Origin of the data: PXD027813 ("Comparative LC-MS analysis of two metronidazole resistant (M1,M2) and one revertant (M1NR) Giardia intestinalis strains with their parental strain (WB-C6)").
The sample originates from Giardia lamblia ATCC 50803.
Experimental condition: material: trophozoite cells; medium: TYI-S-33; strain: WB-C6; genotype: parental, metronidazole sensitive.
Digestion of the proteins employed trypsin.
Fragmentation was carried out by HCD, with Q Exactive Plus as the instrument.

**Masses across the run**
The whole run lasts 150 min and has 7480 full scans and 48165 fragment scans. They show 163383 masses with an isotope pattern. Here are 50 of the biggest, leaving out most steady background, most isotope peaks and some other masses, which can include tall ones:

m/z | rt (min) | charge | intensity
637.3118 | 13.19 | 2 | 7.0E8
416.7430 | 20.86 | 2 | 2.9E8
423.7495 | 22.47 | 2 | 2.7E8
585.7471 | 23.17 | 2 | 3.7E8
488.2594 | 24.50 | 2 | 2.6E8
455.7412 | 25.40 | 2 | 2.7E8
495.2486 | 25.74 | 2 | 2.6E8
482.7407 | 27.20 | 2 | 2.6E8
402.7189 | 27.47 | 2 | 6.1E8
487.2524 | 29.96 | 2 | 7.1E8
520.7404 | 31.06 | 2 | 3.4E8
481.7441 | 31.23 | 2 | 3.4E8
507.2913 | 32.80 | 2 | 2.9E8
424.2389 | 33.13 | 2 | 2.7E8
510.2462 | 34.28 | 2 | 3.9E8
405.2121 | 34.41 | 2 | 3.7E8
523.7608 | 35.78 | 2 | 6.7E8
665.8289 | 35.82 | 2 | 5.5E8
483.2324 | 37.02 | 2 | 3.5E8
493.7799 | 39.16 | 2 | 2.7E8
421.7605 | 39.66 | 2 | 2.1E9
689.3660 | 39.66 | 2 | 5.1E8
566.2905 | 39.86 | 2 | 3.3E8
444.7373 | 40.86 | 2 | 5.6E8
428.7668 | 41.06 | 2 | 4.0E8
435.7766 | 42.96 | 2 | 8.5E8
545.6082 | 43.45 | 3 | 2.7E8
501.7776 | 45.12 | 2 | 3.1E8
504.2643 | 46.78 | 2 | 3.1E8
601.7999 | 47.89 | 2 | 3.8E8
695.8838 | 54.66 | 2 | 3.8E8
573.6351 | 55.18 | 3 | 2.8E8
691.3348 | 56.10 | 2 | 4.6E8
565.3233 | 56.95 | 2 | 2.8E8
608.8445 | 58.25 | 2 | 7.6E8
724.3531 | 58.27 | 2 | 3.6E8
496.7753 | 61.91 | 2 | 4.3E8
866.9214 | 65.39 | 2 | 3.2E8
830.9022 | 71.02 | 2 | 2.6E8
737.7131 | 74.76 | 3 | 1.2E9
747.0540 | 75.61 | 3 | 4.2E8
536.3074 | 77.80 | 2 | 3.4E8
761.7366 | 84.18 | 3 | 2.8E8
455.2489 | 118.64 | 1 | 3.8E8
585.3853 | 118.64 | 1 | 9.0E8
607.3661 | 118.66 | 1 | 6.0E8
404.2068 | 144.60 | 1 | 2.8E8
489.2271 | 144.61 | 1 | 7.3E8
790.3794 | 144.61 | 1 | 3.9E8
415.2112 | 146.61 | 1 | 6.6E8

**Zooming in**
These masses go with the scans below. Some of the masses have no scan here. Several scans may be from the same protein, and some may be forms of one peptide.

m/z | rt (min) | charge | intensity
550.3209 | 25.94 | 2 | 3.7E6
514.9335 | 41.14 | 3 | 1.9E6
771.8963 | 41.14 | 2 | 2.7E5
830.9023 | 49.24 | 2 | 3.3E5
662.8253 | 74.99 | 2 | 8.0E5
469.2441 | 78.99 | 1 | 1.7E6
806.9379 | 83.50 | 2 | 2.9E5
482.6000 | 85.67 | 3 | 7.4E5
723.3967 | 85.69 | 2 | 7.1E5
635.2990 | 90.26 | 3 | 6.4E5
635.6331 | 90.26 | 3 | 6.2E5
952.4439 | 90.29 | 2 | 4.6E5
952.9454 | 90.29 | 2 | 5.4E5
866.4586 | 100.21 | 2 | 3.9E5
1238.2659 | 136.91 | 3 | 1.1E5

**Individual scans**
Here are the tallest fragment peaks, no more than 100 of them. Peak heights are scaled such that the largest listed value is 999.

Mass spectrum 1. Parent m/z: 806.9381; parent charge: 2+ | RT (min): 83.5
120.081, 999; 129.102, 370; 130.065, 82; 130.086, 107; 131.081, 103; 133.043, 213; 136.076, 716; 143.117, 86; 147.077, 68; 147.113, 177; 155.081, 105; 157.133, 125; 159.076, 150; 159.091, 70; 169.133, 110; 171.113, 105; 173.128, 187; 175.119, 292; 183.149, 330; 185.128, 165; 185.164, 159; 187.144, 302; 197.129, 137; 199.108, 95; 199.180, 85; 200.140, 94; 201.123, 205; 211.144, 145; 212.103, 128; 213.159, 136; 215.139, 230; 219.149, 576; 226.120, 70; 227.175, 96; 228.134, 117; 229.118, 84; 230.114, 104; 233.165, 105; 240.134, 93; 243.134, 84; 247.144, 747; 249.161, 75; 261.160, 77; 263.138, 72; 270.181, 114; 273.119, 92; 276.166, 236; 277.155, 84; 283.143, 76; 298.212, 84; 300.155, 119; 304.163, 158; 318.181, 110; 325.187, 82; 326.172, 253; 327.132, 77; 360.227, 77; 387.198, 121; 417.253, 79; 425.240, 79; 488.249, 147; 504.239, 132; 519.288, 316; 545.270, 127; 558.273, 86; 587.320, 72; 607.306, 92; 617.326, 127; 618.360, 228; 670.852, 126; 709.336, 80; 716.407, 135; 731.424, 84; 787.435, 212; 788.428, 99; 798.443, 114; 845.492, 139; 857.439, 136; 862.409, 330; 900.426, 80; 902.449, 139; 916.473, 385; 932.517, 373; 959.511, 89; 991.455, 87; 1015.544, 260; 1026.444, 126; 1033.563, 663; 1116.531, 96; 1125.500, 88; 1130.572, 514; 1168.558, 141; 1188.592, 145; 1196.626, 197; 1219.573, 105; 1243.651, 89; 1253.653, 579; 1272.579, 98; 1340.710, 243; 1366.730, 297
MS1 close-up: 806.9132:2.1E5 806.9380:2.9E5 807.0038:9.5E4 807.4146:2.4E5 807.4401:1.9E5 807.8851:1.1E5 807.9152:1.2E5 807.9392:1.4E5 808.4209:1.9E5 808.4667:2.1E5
Fragment matches: 175.119 (y1), 519.288 (y5), 618.360 (y6), 845.492 (y8), 932.517 (y9), 1033.563 (y10), 1196.626 (y11), 1253.653 (y12), 1366.730 (y13), 247.144 (b2), 360.227 (b3), 417.253 (b4), 1015.544 (y10-H2O), 219.149 (a2), 318.181 (internal FLG), 120.081 (immonium F), 136.076 (immonium Y)
Suggested sequence: VFLGYTSNLVSSGLR, very strong
Source protein: Deoxyhypusine synthase (GL50803_0015535, A8B4T1)
Further peaks fit a co-eluting peptide: SANPIDVEAVLAEER/2 at m/z 806.91, with 159.076 (b2), 273.119 (b3), 304.163 (y2), 504.239 (y4), 617.326 (y5), 787.435 (y7), 916.473 (y8), 1130.572 (y10), 1243.651 (y11), 1340.710 (y12)

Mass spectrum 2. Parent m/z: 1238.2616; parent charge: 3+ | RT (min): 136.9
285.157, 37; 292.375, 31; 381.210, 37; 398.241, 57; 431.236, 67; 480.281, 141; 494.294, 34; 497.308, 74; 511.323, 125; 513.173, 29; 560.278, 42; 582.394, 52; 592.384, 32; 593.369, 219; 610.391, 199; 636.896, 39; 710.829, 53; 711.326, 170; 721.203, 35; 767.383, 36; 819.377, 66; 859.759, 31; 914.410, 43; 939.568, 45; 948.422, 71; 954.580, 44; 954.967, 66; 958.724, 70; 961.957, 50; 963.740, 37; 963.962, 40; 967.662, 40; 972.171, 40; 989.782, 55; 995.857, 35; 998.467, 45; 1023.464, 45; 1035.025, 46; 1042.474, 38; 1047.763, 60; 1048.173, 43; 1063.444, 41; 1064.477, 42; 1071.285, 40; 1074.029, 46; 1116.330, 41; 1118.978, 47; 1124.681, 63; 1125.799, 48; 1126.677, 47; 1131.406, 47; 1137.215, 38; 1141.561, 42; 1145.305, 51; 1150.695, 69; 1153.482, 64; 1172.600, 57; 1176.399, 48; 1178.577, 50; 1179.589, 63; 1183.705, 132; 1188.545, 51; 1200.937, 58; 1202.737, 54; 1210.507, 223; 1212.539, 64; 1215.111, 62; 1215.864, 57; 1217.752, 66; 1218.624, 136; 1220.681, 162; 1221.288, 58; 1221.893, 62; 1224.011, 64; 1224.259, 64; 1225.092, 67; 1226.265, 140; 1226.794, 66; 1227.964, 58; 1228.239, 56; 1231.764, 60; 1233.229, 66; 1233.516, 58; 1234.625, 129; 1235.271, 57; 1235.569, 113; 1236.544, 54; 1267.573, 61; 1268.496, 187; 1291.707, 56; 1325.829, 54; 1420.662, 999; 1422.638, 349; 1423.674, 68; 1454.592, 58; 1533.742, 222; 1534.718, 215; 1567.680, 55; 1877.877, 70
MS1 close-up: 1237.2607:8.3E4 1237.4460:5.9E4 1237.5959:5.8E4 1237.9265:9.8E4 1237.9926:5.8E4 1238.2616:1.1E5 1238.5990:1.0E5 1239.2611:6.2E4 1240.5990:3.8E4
Fragment matches: 431.236 (y3), 560.278 (y4), 819.377 (y6), 948.422 (y7), 1063.444 (y8), 1210.507 (y9), 1420.662 (y11), 710.829 (y11++), 1533.742 (y12), 285.157 (b3), 398.241 (b4), 511.323 (b5), 610.391 (b6), 1877.877 (b16), 381.210 (b4-NH3), 494.294 (b5-NH3), 592.384 (b6-H2O), 593.369 (b6-NH3), 582.394 (a6), 711.326 (y11++ isotope)
Suggested sequence: IGNLLVPNDNYC(+57.02)LFEDWIIPIFDEC(+57.02)VEQQR as its M+3 isotope, strong
Source protein: Deoxyhypusine synthase (GL50803_0015535, A8B4T1)

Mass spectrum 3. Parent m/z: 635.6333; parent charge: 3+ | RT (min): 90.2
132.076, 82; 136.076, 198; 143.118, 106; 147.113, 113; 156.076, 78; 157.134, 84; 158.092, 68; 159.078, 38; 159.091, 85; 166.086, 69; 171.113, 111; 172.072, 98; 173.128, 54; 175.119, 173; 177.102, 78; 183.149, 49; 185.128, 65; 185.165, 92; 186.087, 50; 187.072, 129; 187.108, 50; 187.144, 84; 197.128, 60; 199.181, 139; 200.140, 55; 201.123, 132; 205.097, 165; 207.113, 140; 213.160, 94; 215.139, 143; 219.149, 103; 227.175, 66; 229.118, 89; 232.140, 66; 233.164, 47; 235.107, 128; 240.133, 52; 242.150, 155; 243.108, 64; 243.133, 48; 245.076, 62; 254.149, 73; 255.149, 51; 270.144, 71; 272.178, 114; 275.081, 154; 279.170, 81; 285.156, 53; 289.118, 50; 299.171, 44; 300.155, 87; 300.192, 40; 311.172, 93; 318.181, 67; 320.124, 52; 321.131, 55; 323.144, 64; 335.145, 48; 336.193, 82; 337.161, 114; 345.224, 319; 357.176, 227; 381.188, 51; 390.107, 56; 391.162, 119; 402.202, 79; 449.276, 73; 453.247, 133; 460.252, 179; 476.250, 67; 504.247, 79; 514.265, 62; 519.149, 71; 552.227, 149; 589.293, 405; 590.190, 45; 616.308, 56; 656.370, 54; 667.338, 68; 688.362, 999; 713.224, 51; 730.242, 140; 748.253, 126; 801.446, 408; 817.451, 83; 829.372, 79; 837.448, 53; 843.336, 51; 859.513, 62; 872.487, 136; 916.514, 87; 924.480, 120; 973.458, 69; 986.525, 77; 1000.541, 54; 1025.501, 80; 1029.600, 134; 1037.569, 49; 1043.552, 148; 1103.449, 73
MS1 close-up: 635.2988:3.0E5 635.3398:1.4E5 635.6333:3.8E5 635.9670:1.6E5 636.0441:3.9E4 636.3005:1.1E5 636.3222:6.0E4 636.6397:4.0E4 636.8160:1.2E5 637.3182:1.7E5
Fragment matches: 175.119 (y1), 232.140 (y2), 345.224 (y3), 460.252 (y4), 589.293 (y5), 688.362 (y6), 801.446 (y7), 872.487 (y8), 986.525 (y9), 1043.552 (y10), 275.081 (b2), 390.107 (b3), 519.149 (b4), 590.190 (b5), 748.253 (b7), 1103.449 (b11), 158.092 (y1-NH3), 730.242 (b7-H2O), 843.336 (b8-H2O), 243.108 (internal GNA), 285.156 (internal IGN), 299.171 (internal NAI)
Suggested sequence: NC(+57.02)DEAGTIGNAIVEDLGR as its M+1 isotope, very strong
Source protein: Qb-SNARE 4 (GL50803_005785, A8B2J8)

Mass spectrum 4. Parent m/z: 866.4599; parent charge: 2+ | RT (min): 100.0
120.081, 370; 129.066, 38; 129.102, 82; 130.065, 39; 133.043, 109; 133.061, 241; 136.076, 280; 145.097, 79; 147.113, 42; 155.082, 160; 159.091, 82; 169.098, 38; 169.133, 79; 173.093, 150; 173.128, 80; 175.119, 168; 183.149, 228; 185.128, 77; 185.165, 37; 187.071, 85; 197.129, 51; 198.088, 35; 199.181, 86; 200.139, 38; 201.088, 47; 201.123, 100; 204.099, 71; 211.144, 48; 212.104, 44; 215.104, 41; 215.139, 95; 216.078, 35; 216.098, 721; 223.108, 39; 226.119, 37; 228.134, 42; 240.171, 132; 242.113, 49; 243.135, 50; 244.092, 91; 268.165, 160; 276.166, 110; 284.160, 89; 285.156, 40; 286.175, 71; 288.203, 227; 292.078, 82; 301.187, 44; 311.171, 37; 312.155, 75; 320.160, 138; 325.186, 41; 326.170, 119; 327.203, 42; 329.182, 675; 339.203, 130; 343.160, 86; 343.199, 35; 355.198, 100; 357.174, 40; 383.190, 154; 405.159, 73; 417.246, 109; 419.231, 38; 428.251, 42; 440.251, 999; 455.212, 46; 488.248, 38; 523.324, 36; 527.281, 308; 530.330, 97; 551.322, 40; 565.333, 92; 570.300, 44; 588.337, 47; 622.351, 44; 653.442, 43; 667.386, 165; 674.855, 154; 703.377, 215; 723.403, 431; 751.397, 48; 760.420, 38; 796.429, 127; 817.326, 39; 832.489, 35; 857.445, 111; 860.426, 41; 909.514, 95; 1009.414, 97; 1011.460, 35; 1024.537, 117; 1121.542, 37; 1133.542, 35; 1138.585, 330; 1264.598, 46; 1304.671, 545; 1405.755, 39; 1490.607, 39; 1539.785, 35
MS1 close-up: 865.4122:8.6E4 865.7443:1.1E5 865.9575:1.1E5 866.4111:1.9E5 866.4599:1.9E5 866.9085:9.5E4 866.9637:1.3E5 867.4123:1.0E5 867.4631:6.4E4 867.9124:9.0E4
Fragment matches: 147.113 (y1), 588.337 (y6), 751.397 (y7), 1304.671 (y12), 216.098 (b2), 329.182 (b3), 428.251 (b4), 129.102 (y1-H2O), 198.088 (b2-H2O), 311.171 (b3-H2O), 312.155 (b3-NH3), 301.187 (a3), 326.170 (internal PLD), 327.203 (internal NIV), 419.231 (internal YALA), 455.212 (internal PLDE), 136.076 (immonium Y)
Suggested sequence: TNIVPLDEVYALAADK, moderate
Source protein: Uncharacterized protein (GL50803_0016803, A8B2B2), if the peptide is right

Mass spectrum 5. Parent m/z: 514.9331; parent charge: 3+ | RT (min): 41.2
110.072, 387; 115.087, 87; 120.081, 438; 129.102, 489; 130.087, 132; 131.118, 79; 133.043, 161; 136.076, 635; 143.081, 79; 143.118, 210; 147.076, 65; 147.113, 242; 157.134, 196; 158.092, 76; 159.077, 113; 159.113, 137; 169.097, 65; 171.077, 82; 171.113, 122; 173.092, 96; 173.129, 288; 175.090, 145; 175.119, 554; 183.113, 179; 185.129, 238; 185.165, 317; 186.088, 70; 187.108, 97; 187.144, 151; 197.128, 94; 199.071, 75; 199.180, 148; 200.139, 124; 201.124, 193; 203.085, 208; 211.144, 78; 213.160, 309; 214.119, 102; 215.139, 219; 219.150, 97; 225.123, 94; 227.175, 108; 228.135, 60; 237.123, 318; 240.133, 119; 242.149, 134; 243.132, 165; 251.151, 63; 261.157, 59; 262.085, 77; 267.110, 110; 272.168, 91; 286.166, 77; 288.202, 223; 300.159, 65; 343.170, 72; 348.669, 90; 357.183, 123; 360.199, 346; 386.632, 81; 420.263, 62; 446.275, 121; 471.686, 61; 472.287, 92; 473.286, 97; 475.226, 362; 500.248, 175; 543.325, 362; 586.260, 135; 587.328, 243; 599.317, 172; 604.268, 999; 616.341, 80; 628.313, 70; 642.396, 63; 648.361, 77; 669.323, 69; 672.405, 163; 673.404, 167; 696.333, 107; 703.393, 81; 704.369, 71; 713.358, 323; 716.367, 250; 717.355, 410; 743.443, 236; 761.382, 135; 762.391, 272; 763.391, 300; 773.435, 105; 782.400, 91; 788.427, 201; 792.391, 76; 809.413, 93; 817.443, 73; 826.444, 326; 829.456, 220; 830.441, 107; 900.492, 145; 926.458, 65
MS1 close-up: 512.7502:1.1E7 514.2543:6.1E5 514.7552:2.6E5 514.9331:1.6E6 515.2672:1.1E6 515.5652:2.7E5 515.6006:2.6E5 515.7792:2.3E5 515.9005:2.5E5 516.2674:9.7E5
Fragment matches: 175.119 (y1), 360.199 (y3), 475.226 (y4), 604.268 (y5), 717.355 (y6), 830.441 (y7), 500.248 (b4), 599.317 (b5), 300.159 (b5++), 713.358 (b6), 357.183 (b6++), 826.444 (b7), 158.092 (y1-NH3), 343.170 (y3-NH3), 586.260 (y5-H2O), 240.133 (b2-NH3), 120.081 (b2-H2O++), 696.333 (b6-NH3), 348.669 (b6-NH3++), 809.413 (b7-NH3)
Suggested sequence: KQENVNLLEDANR, very strong
Source protein: Qb-SNARE 4 (GL50803_005785, A8B2J8)
Further peaks fit a co-eluting peptide: C(+57.02)ETDEHMVPSAIR/3 at m/z 515.57, with 288.202 (y2), 446.275 (y4), 543.325 (y5), 642.396 (y6), 773.435 (y7)

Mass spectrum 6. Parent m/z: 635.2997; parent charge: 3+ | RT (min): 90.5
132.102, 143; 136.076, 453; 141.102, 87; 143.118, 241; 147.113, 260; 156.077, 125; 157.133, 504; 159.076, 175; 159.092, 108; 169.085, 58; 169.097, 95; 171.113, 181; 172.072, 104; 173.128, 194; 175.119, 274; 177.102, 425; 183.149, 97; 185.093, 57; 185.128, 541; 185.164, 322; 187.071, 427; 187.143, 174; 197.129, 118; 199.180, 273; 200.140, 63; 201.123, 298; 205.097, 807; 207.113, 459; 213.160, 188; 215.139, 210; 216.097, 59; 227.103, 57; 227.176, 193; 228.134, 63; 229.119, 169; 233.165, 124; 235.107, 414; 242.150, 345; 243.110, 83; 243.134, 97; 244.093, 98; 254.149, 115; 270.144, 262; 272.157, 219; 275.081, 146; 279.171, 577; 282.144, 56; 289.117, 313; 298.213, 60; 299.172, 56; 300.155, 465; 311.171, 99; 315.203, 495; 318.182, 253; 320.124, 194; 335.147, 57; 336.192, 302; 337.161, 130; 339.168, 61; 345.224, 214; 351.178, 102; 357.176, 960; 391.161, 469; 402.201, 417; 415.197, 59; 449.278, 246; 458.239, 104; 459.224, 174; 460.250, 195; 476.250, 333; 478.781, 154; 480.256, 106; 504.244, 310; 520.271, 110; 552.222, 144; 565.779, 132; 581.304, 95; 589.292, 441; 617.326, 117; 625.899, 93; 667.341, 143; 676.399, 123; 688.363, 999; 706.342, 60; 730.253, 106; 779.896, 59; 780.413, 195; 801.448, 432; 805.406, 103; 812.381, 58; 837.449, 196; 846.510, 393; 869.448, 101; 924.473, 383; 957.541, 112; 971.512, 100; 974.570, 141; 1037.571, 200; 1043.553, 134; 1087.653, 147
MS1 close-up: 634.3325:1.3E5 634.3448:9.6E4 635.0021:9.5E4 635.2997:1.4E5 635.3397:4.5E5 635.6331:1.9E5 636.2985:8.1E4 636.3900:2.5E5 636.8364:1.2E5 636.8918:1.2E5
Fragment matches: 175.119 (y1), 345.224 (y3), 460.250 (y4), 589.292 (y5), 688.363 (y6), 801.448 (y7), 1043.553 (y10), 275.081 (b2), 730.253 (b7-H2O)
Suggested sequence: NC(+57.02)DEAGTIGNAIVEDLGR, strong
Source protein: Qb-SNARE 4 (GL50803_005785, A8B2J8)

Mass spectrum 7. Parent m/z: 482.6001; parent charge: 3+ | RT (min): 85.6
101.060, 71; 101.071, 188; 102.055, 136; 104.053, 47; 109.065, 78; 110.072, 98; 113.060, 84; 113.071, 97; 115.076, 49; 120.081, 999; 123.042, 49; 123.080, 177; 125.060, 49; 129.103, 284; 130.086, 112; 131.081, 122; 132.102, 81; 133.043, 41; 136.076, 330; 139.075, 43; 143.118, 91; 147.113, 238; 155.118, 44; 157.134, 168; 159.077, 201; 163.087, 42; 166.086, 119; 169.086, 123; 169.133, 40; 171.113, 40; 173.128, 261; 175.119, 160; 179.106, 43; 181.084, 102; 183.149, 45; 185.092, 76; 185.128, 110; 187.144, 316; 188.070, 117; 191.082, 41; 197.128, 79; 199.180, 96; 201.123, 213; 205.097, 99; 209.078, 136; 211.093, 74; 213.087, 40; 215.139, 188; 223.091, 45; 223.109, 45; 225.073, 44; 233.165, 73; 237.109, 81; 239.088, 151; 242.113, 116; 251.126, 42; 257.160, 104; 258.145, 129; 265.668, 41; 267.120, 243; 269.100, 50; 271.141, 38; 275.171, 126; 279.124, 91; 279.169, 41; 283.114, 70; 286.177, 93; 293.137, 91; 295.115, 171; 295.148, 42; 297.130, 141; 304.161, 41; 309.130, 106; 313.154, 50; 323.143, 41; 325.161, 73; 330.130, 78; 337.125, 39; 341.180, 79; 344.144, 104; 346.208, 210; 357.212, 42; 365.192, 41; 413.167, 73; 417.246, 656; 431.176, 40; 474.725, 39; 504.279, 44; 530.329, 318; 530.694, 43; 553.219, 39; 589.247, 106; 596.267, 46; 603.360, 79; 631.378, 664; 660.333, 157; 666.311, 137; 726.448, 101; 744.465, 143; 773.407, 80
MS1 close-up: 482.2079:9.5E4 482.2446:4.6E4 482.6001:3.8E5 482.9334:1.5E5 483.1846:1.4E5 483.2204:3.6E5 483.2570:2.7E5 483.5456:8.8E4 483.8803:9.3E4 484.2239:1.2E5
Fragment matches: 147.113 (y1), 275.171 (y2), 346.208 (y3), 417.246 (y4), 530.329 (y5), 265.668 (y5++), 631.378 (y6), 744.465 (y7), 159.077 (b2), 589.247 (b6), 129.103 (y1-H2O), 130.086 (y1-NH3), 257.160 (y2-H2O), 258.145 (y2-NH3), 726.448 (y7-H2O), 242.113 (b3-H2O), 341.180 (b4-H2O), 131.081 (a2), 271.141 (internal AAQ), 286.177 (internal TIA), 330.130 (internal VDD), 344.144 (internal DDL), 357.212 (internal TIAA), 431.176 (internal TVDD), 101.071 (immonium Q)
Suggested sequence: ASTVDDLLTIAAQK, very strong
Source protein: Qb-SNARE 4 (GL50803_005785, A8B2J8)

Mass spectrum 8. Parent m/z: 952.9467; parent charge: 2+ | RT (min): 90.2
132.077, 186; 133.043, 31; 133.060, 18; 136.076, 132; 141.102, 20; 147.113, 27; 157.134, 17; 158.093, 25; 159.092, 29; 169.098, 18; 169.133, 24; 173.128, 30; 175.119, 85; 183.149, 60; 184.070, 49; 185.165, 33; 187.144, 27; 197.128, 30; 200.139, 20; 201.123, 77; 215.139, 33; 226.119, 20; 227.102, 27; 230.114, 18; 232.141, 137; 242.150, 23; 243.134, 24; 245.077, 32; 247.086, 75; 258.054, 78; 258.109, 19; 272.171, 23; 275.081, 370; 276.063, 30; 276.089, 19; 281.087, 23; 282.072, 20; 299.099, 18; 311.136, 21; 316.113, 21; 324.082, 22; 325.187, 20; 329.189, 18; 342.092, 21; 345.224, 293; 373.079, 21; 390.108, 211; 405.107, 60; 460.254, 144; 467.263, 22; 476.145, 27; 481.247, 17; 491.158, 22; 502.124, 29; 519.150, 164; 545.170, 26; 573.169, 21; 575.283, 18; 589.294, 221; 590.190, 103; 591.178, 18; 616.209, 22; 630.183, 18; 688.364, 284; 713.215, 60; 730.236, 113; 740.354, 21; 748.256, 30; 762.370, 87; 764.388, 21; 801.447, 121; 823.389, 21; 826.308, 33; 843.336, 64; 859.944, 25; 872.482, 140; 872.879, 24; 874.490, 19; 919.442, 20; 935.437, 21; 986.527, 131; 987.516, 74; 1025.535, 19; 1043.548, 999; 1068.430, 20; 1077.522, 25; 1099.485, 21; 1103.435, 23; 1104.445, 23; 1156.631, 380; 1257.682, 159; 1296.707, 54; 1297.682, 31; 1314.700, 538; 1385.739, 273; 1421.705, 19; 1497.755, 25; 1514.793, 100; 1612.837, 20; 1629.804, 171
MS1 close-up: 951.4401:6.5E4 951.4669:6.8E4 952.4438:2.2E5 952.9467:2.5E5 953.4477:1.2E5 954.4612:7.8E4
Fragment matches: 175.119 (y1), 232.141 (y2), 345.224 (y3), 460.254 (y4), 589.294 (y5), 688.364 (y6), 801.447 (y7), 872.482 (y8), 986.527 (y9), 1043.548 (y10), 1156.631 (y11), 1257.682 (y12), 1314.700 (y13), 1385.739 (y14), 1514.793 (y15), 1629.804 (y16), 275.081 (b2), 390.108 (b3), 519.150 (b4), 590.190 (b5), 748.256 (b7), 1103.435 (b11), 158.093 (y1-NH3), 1025.535 (y10-H2O), 1297.682 (y13-NH3), 1497.755 (y15-NH3), 258.054 (b2-NH3), 373.079 (b3-NH3), 502.124 (b4-NH3), 630.183 (b6-NH3), 843.336 (b8-H2O), 247.086 (a2), 491.158 (a4), 187.144 (internal TI-CO), 197.128 (internal TI-H2O), 215.139 (internal TI), 230.114 (internal AGT), 245.077 (internal DE), 258.109 (internal EAG), 276.063 (internal C(+57.02)D), 316.113 (internal DEA), 405.107 (internal C(+57.02)DE), 476.145 (internal C(+57.02)DEA), 133.043 (immonium C(cam)), 1104.445 (b11 isotope)
Suggested sequence: NC(+57.02)DEAGTIGNAIVEDLGR as its M+1 isotope, very strong
Source protein: Qb-SNARE 4 (GL50803_005785, A8B2J8)

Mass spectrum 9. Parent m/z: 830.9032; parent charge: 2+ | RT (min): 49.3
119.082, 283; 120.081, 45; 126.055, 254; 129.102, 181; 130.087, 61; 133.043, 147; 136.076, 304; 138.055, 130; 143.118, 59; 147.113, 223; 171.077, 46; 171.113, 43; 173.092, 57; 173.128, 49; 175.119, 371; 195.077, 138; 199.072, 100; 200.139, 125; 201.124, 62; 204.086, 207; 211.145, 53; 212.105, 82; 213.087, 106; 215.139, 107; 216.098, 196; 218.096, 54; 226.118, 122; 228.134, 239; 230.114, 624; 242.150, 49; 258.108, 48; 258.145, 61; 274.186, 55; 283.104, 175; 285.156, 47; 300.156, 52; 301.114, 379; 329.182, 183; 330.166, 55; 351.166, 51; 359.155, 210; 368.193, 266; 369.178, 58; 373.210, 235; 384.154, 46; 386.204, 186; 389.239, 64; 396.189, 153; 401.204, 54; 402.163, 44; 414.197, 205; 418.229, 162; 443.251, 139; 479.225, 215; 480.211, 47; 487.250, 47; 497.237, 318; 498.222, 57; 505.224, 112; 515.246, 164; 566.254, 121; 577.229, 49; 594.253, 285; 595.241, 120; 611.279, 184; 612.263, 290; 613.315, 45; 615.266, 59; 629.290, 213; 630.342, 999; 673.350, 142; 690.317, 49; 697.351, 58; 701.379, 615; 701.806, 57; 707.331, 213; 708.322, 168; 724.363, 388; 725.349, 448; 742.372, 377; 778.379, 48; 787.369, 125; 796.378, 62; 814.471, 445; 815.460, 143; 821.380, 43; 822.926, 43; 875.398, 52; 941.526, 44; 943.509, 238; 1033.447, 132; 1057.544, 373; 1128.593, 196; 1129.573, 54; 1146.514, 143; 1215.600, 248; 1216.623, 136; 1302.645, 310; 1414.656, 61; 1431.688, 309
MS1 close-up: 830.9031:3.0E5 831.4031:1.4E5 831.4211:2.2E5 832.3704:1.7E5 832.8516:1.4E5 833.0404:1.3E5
Fragment matches: 175.119 (y1), 274.186 (y2), 630.342 (y5), 701.379 (y6), 814.471 (y7), 943.509 (y8), 1057.544 (y9), 1128.593 (y10), 1215.600 (y11), 1302.645 (y12), 1431.688 (y13), 230.114 (b2), 359.155 (b3), 613.315 (y5-NH3), 1414.656 (y13-NH3), 707.331 (y13-H2O++), 212.105 (b2-H2O), 213.087 (b2-NH3), 402.163 (internal SANE), 133.043 (immonium C(cam))
Suggested sequence: TQESSANELAPC(+57.02)VVR, very strong
Source protein: Solute carrier family protein (GL50803_0091295, A8B526)

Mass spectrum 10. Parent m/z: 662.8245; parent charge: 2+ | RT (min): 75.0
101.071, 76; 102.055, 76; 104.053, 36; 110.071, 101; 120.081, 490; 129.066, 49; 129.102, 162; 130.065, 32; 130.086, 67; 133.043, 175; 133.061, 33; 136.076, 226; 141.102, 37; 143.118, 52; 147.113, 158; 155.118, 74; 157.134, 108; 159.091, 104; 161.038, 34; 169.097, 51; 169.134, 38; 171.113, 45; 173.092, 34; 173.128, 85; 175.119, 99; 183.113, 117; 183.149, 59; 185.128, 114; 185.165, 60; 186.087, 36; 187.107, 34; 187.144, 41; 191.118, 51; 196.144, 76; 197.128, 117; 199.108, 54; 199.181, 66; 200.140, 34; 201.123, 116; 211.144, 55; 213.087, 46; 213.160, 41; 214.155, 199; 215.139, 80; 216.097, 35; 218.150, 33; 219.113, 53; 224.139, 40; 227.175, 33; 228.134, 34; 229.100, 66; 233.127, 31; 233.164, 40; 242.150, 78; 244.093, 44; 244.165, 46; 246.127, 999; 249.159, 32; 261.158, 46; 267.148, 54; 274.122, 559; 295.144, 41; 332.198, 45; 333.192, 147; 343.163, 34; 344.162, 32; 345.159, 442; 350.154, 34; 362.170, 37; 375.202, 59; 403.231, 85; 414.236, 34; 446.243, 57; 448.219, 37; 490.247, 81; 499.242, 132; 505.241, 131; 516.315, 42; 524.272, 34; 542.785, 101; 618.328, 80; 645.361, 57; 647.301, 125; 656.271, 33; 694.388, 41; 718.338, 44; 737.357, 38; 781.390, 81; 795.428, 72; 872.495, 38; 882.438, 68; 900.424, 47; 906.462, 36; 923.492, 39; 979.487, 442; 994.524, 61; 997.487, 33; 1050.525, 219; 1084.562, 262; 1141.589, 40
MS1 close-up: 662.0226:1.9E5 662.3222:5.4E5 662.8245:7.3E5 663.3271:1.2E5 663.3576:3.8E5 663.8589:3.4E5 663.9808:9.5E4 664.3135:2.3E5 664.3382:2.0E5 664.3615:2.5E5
Fragment matches: 147.113 (y1), 333.192 (y2), 448.219 (y3), 505.241 (y4), 618.328 (y5), 781.390 (y6), 882.438 (y7), 979.487 (y8), 490.247 (y8++), 1050.525 (y9), 274.122 (b2), 345.159 (b3), 129.102 (y1-H2O), 130.086 (y1-NH3), 133.043 (a1), 246.127 (a2), 141.102 (internal AP-CO), 143.118 (internal LG-CO), 157.134 (internal LA-CO), 169.097 (internal AP), 171.113 (internal LG), 185.128 (internal LA), 199.108 (internal PT), 344.162 (internal PTY-H2O), 362.170 (internal PTY), 647.301 (internal PTYLGD), 136.076 (immonium Y), 159.091 (immonium W)
Suggested sequence: C(+57.02)LAPTYLGDWK as its M+1 isotope, very strong
Source protein: Deoxyhypusine synthase (GL50803_0015535, A8B4T1)

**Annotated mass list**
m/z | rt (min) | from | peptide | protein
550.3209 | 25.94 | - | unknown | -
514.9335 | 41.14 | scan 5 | KQENVNLLEDANR | Qb-SNARE 4 (A8B2J8)
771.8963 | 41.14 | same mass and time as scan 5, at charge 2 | KQENVNLLEDANR | Qb-SNARE 4 (A8B2J8)
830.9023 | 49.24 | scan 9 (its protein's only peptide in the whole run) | TQESSANELAPC(+57.02)VVR | Solute carrier family protein (A8B526) (rests on one peptide)
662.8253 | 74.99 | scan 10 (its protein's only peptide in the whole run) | C(+57.02)LAPTYLGDWK as its M+1 isotope | Deoxyhypusine synthase (A8B4T1) (rests on one peptide)
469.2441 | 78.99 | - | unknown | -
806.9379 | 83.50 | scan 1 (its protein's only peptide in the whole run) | VFLGYTSNLVSSGLR | Deoxyhypusine synthase (A8B4T1) (rests on one peptide)
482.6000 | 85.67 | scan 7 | ASTVDDLLTIAAQK | Qb-SNARE 4 (A8B2J8)
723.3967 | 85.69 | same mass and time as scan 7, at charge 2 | ASTVDDLLTIAAQK | Qb-SNARE 4 (A8B2J8)
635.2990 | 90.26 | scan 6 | NC(+57.02)DEAGTIGNAIVEDLGR | Qb-SNARE 4 (A8B2J8)
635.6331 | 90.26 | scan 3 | NC(+57.02)DEAGTIGNAIVEDLGR as its M+1 isotope | Qb-SNARE 4 (A8B2J8)
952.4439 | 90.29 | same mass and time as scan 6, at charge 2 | NC(+57.02)DEAGTIGNAIVEDLGR | Qb-SNARE 4 (A8B2J8)
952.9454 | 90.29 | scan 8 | NC(+57.02)DEAGTIGNAIVEDLGR as its M+1 isotope | Qb-SNARE 4 (A8B2J8)
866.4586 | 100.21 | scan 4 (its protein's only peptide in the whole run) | TNIVPLDEVYALAADK (uncertain) | Uncharacterized protein (A8B2B2), if the peptide is right (rests on one peptide)
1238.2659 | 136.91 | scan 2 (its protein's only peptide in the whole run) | IGNLLVPNDNYC(+57.02)LFEDWIIPIFDEC(+57.02)VEQQR as its M+3 isotope | Deoxyhypusine synthase (A8B4T1) (rests on one peptide)

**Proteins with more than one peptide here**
- Scans 1, 2 and 10: 3 peptides of Deoxyhypusine synthase (GL50803_0015535, A8B4T1). These scans cover residues 96-110, 139-149 and 163-192 of its 389 residues.
- Scans 3, 5, 6, 7 and 8: 3 peptides of Qb-SNARE 4 (GL50803_005785, A8B2J8). These scans cover residues 104-148 of its 226 residues.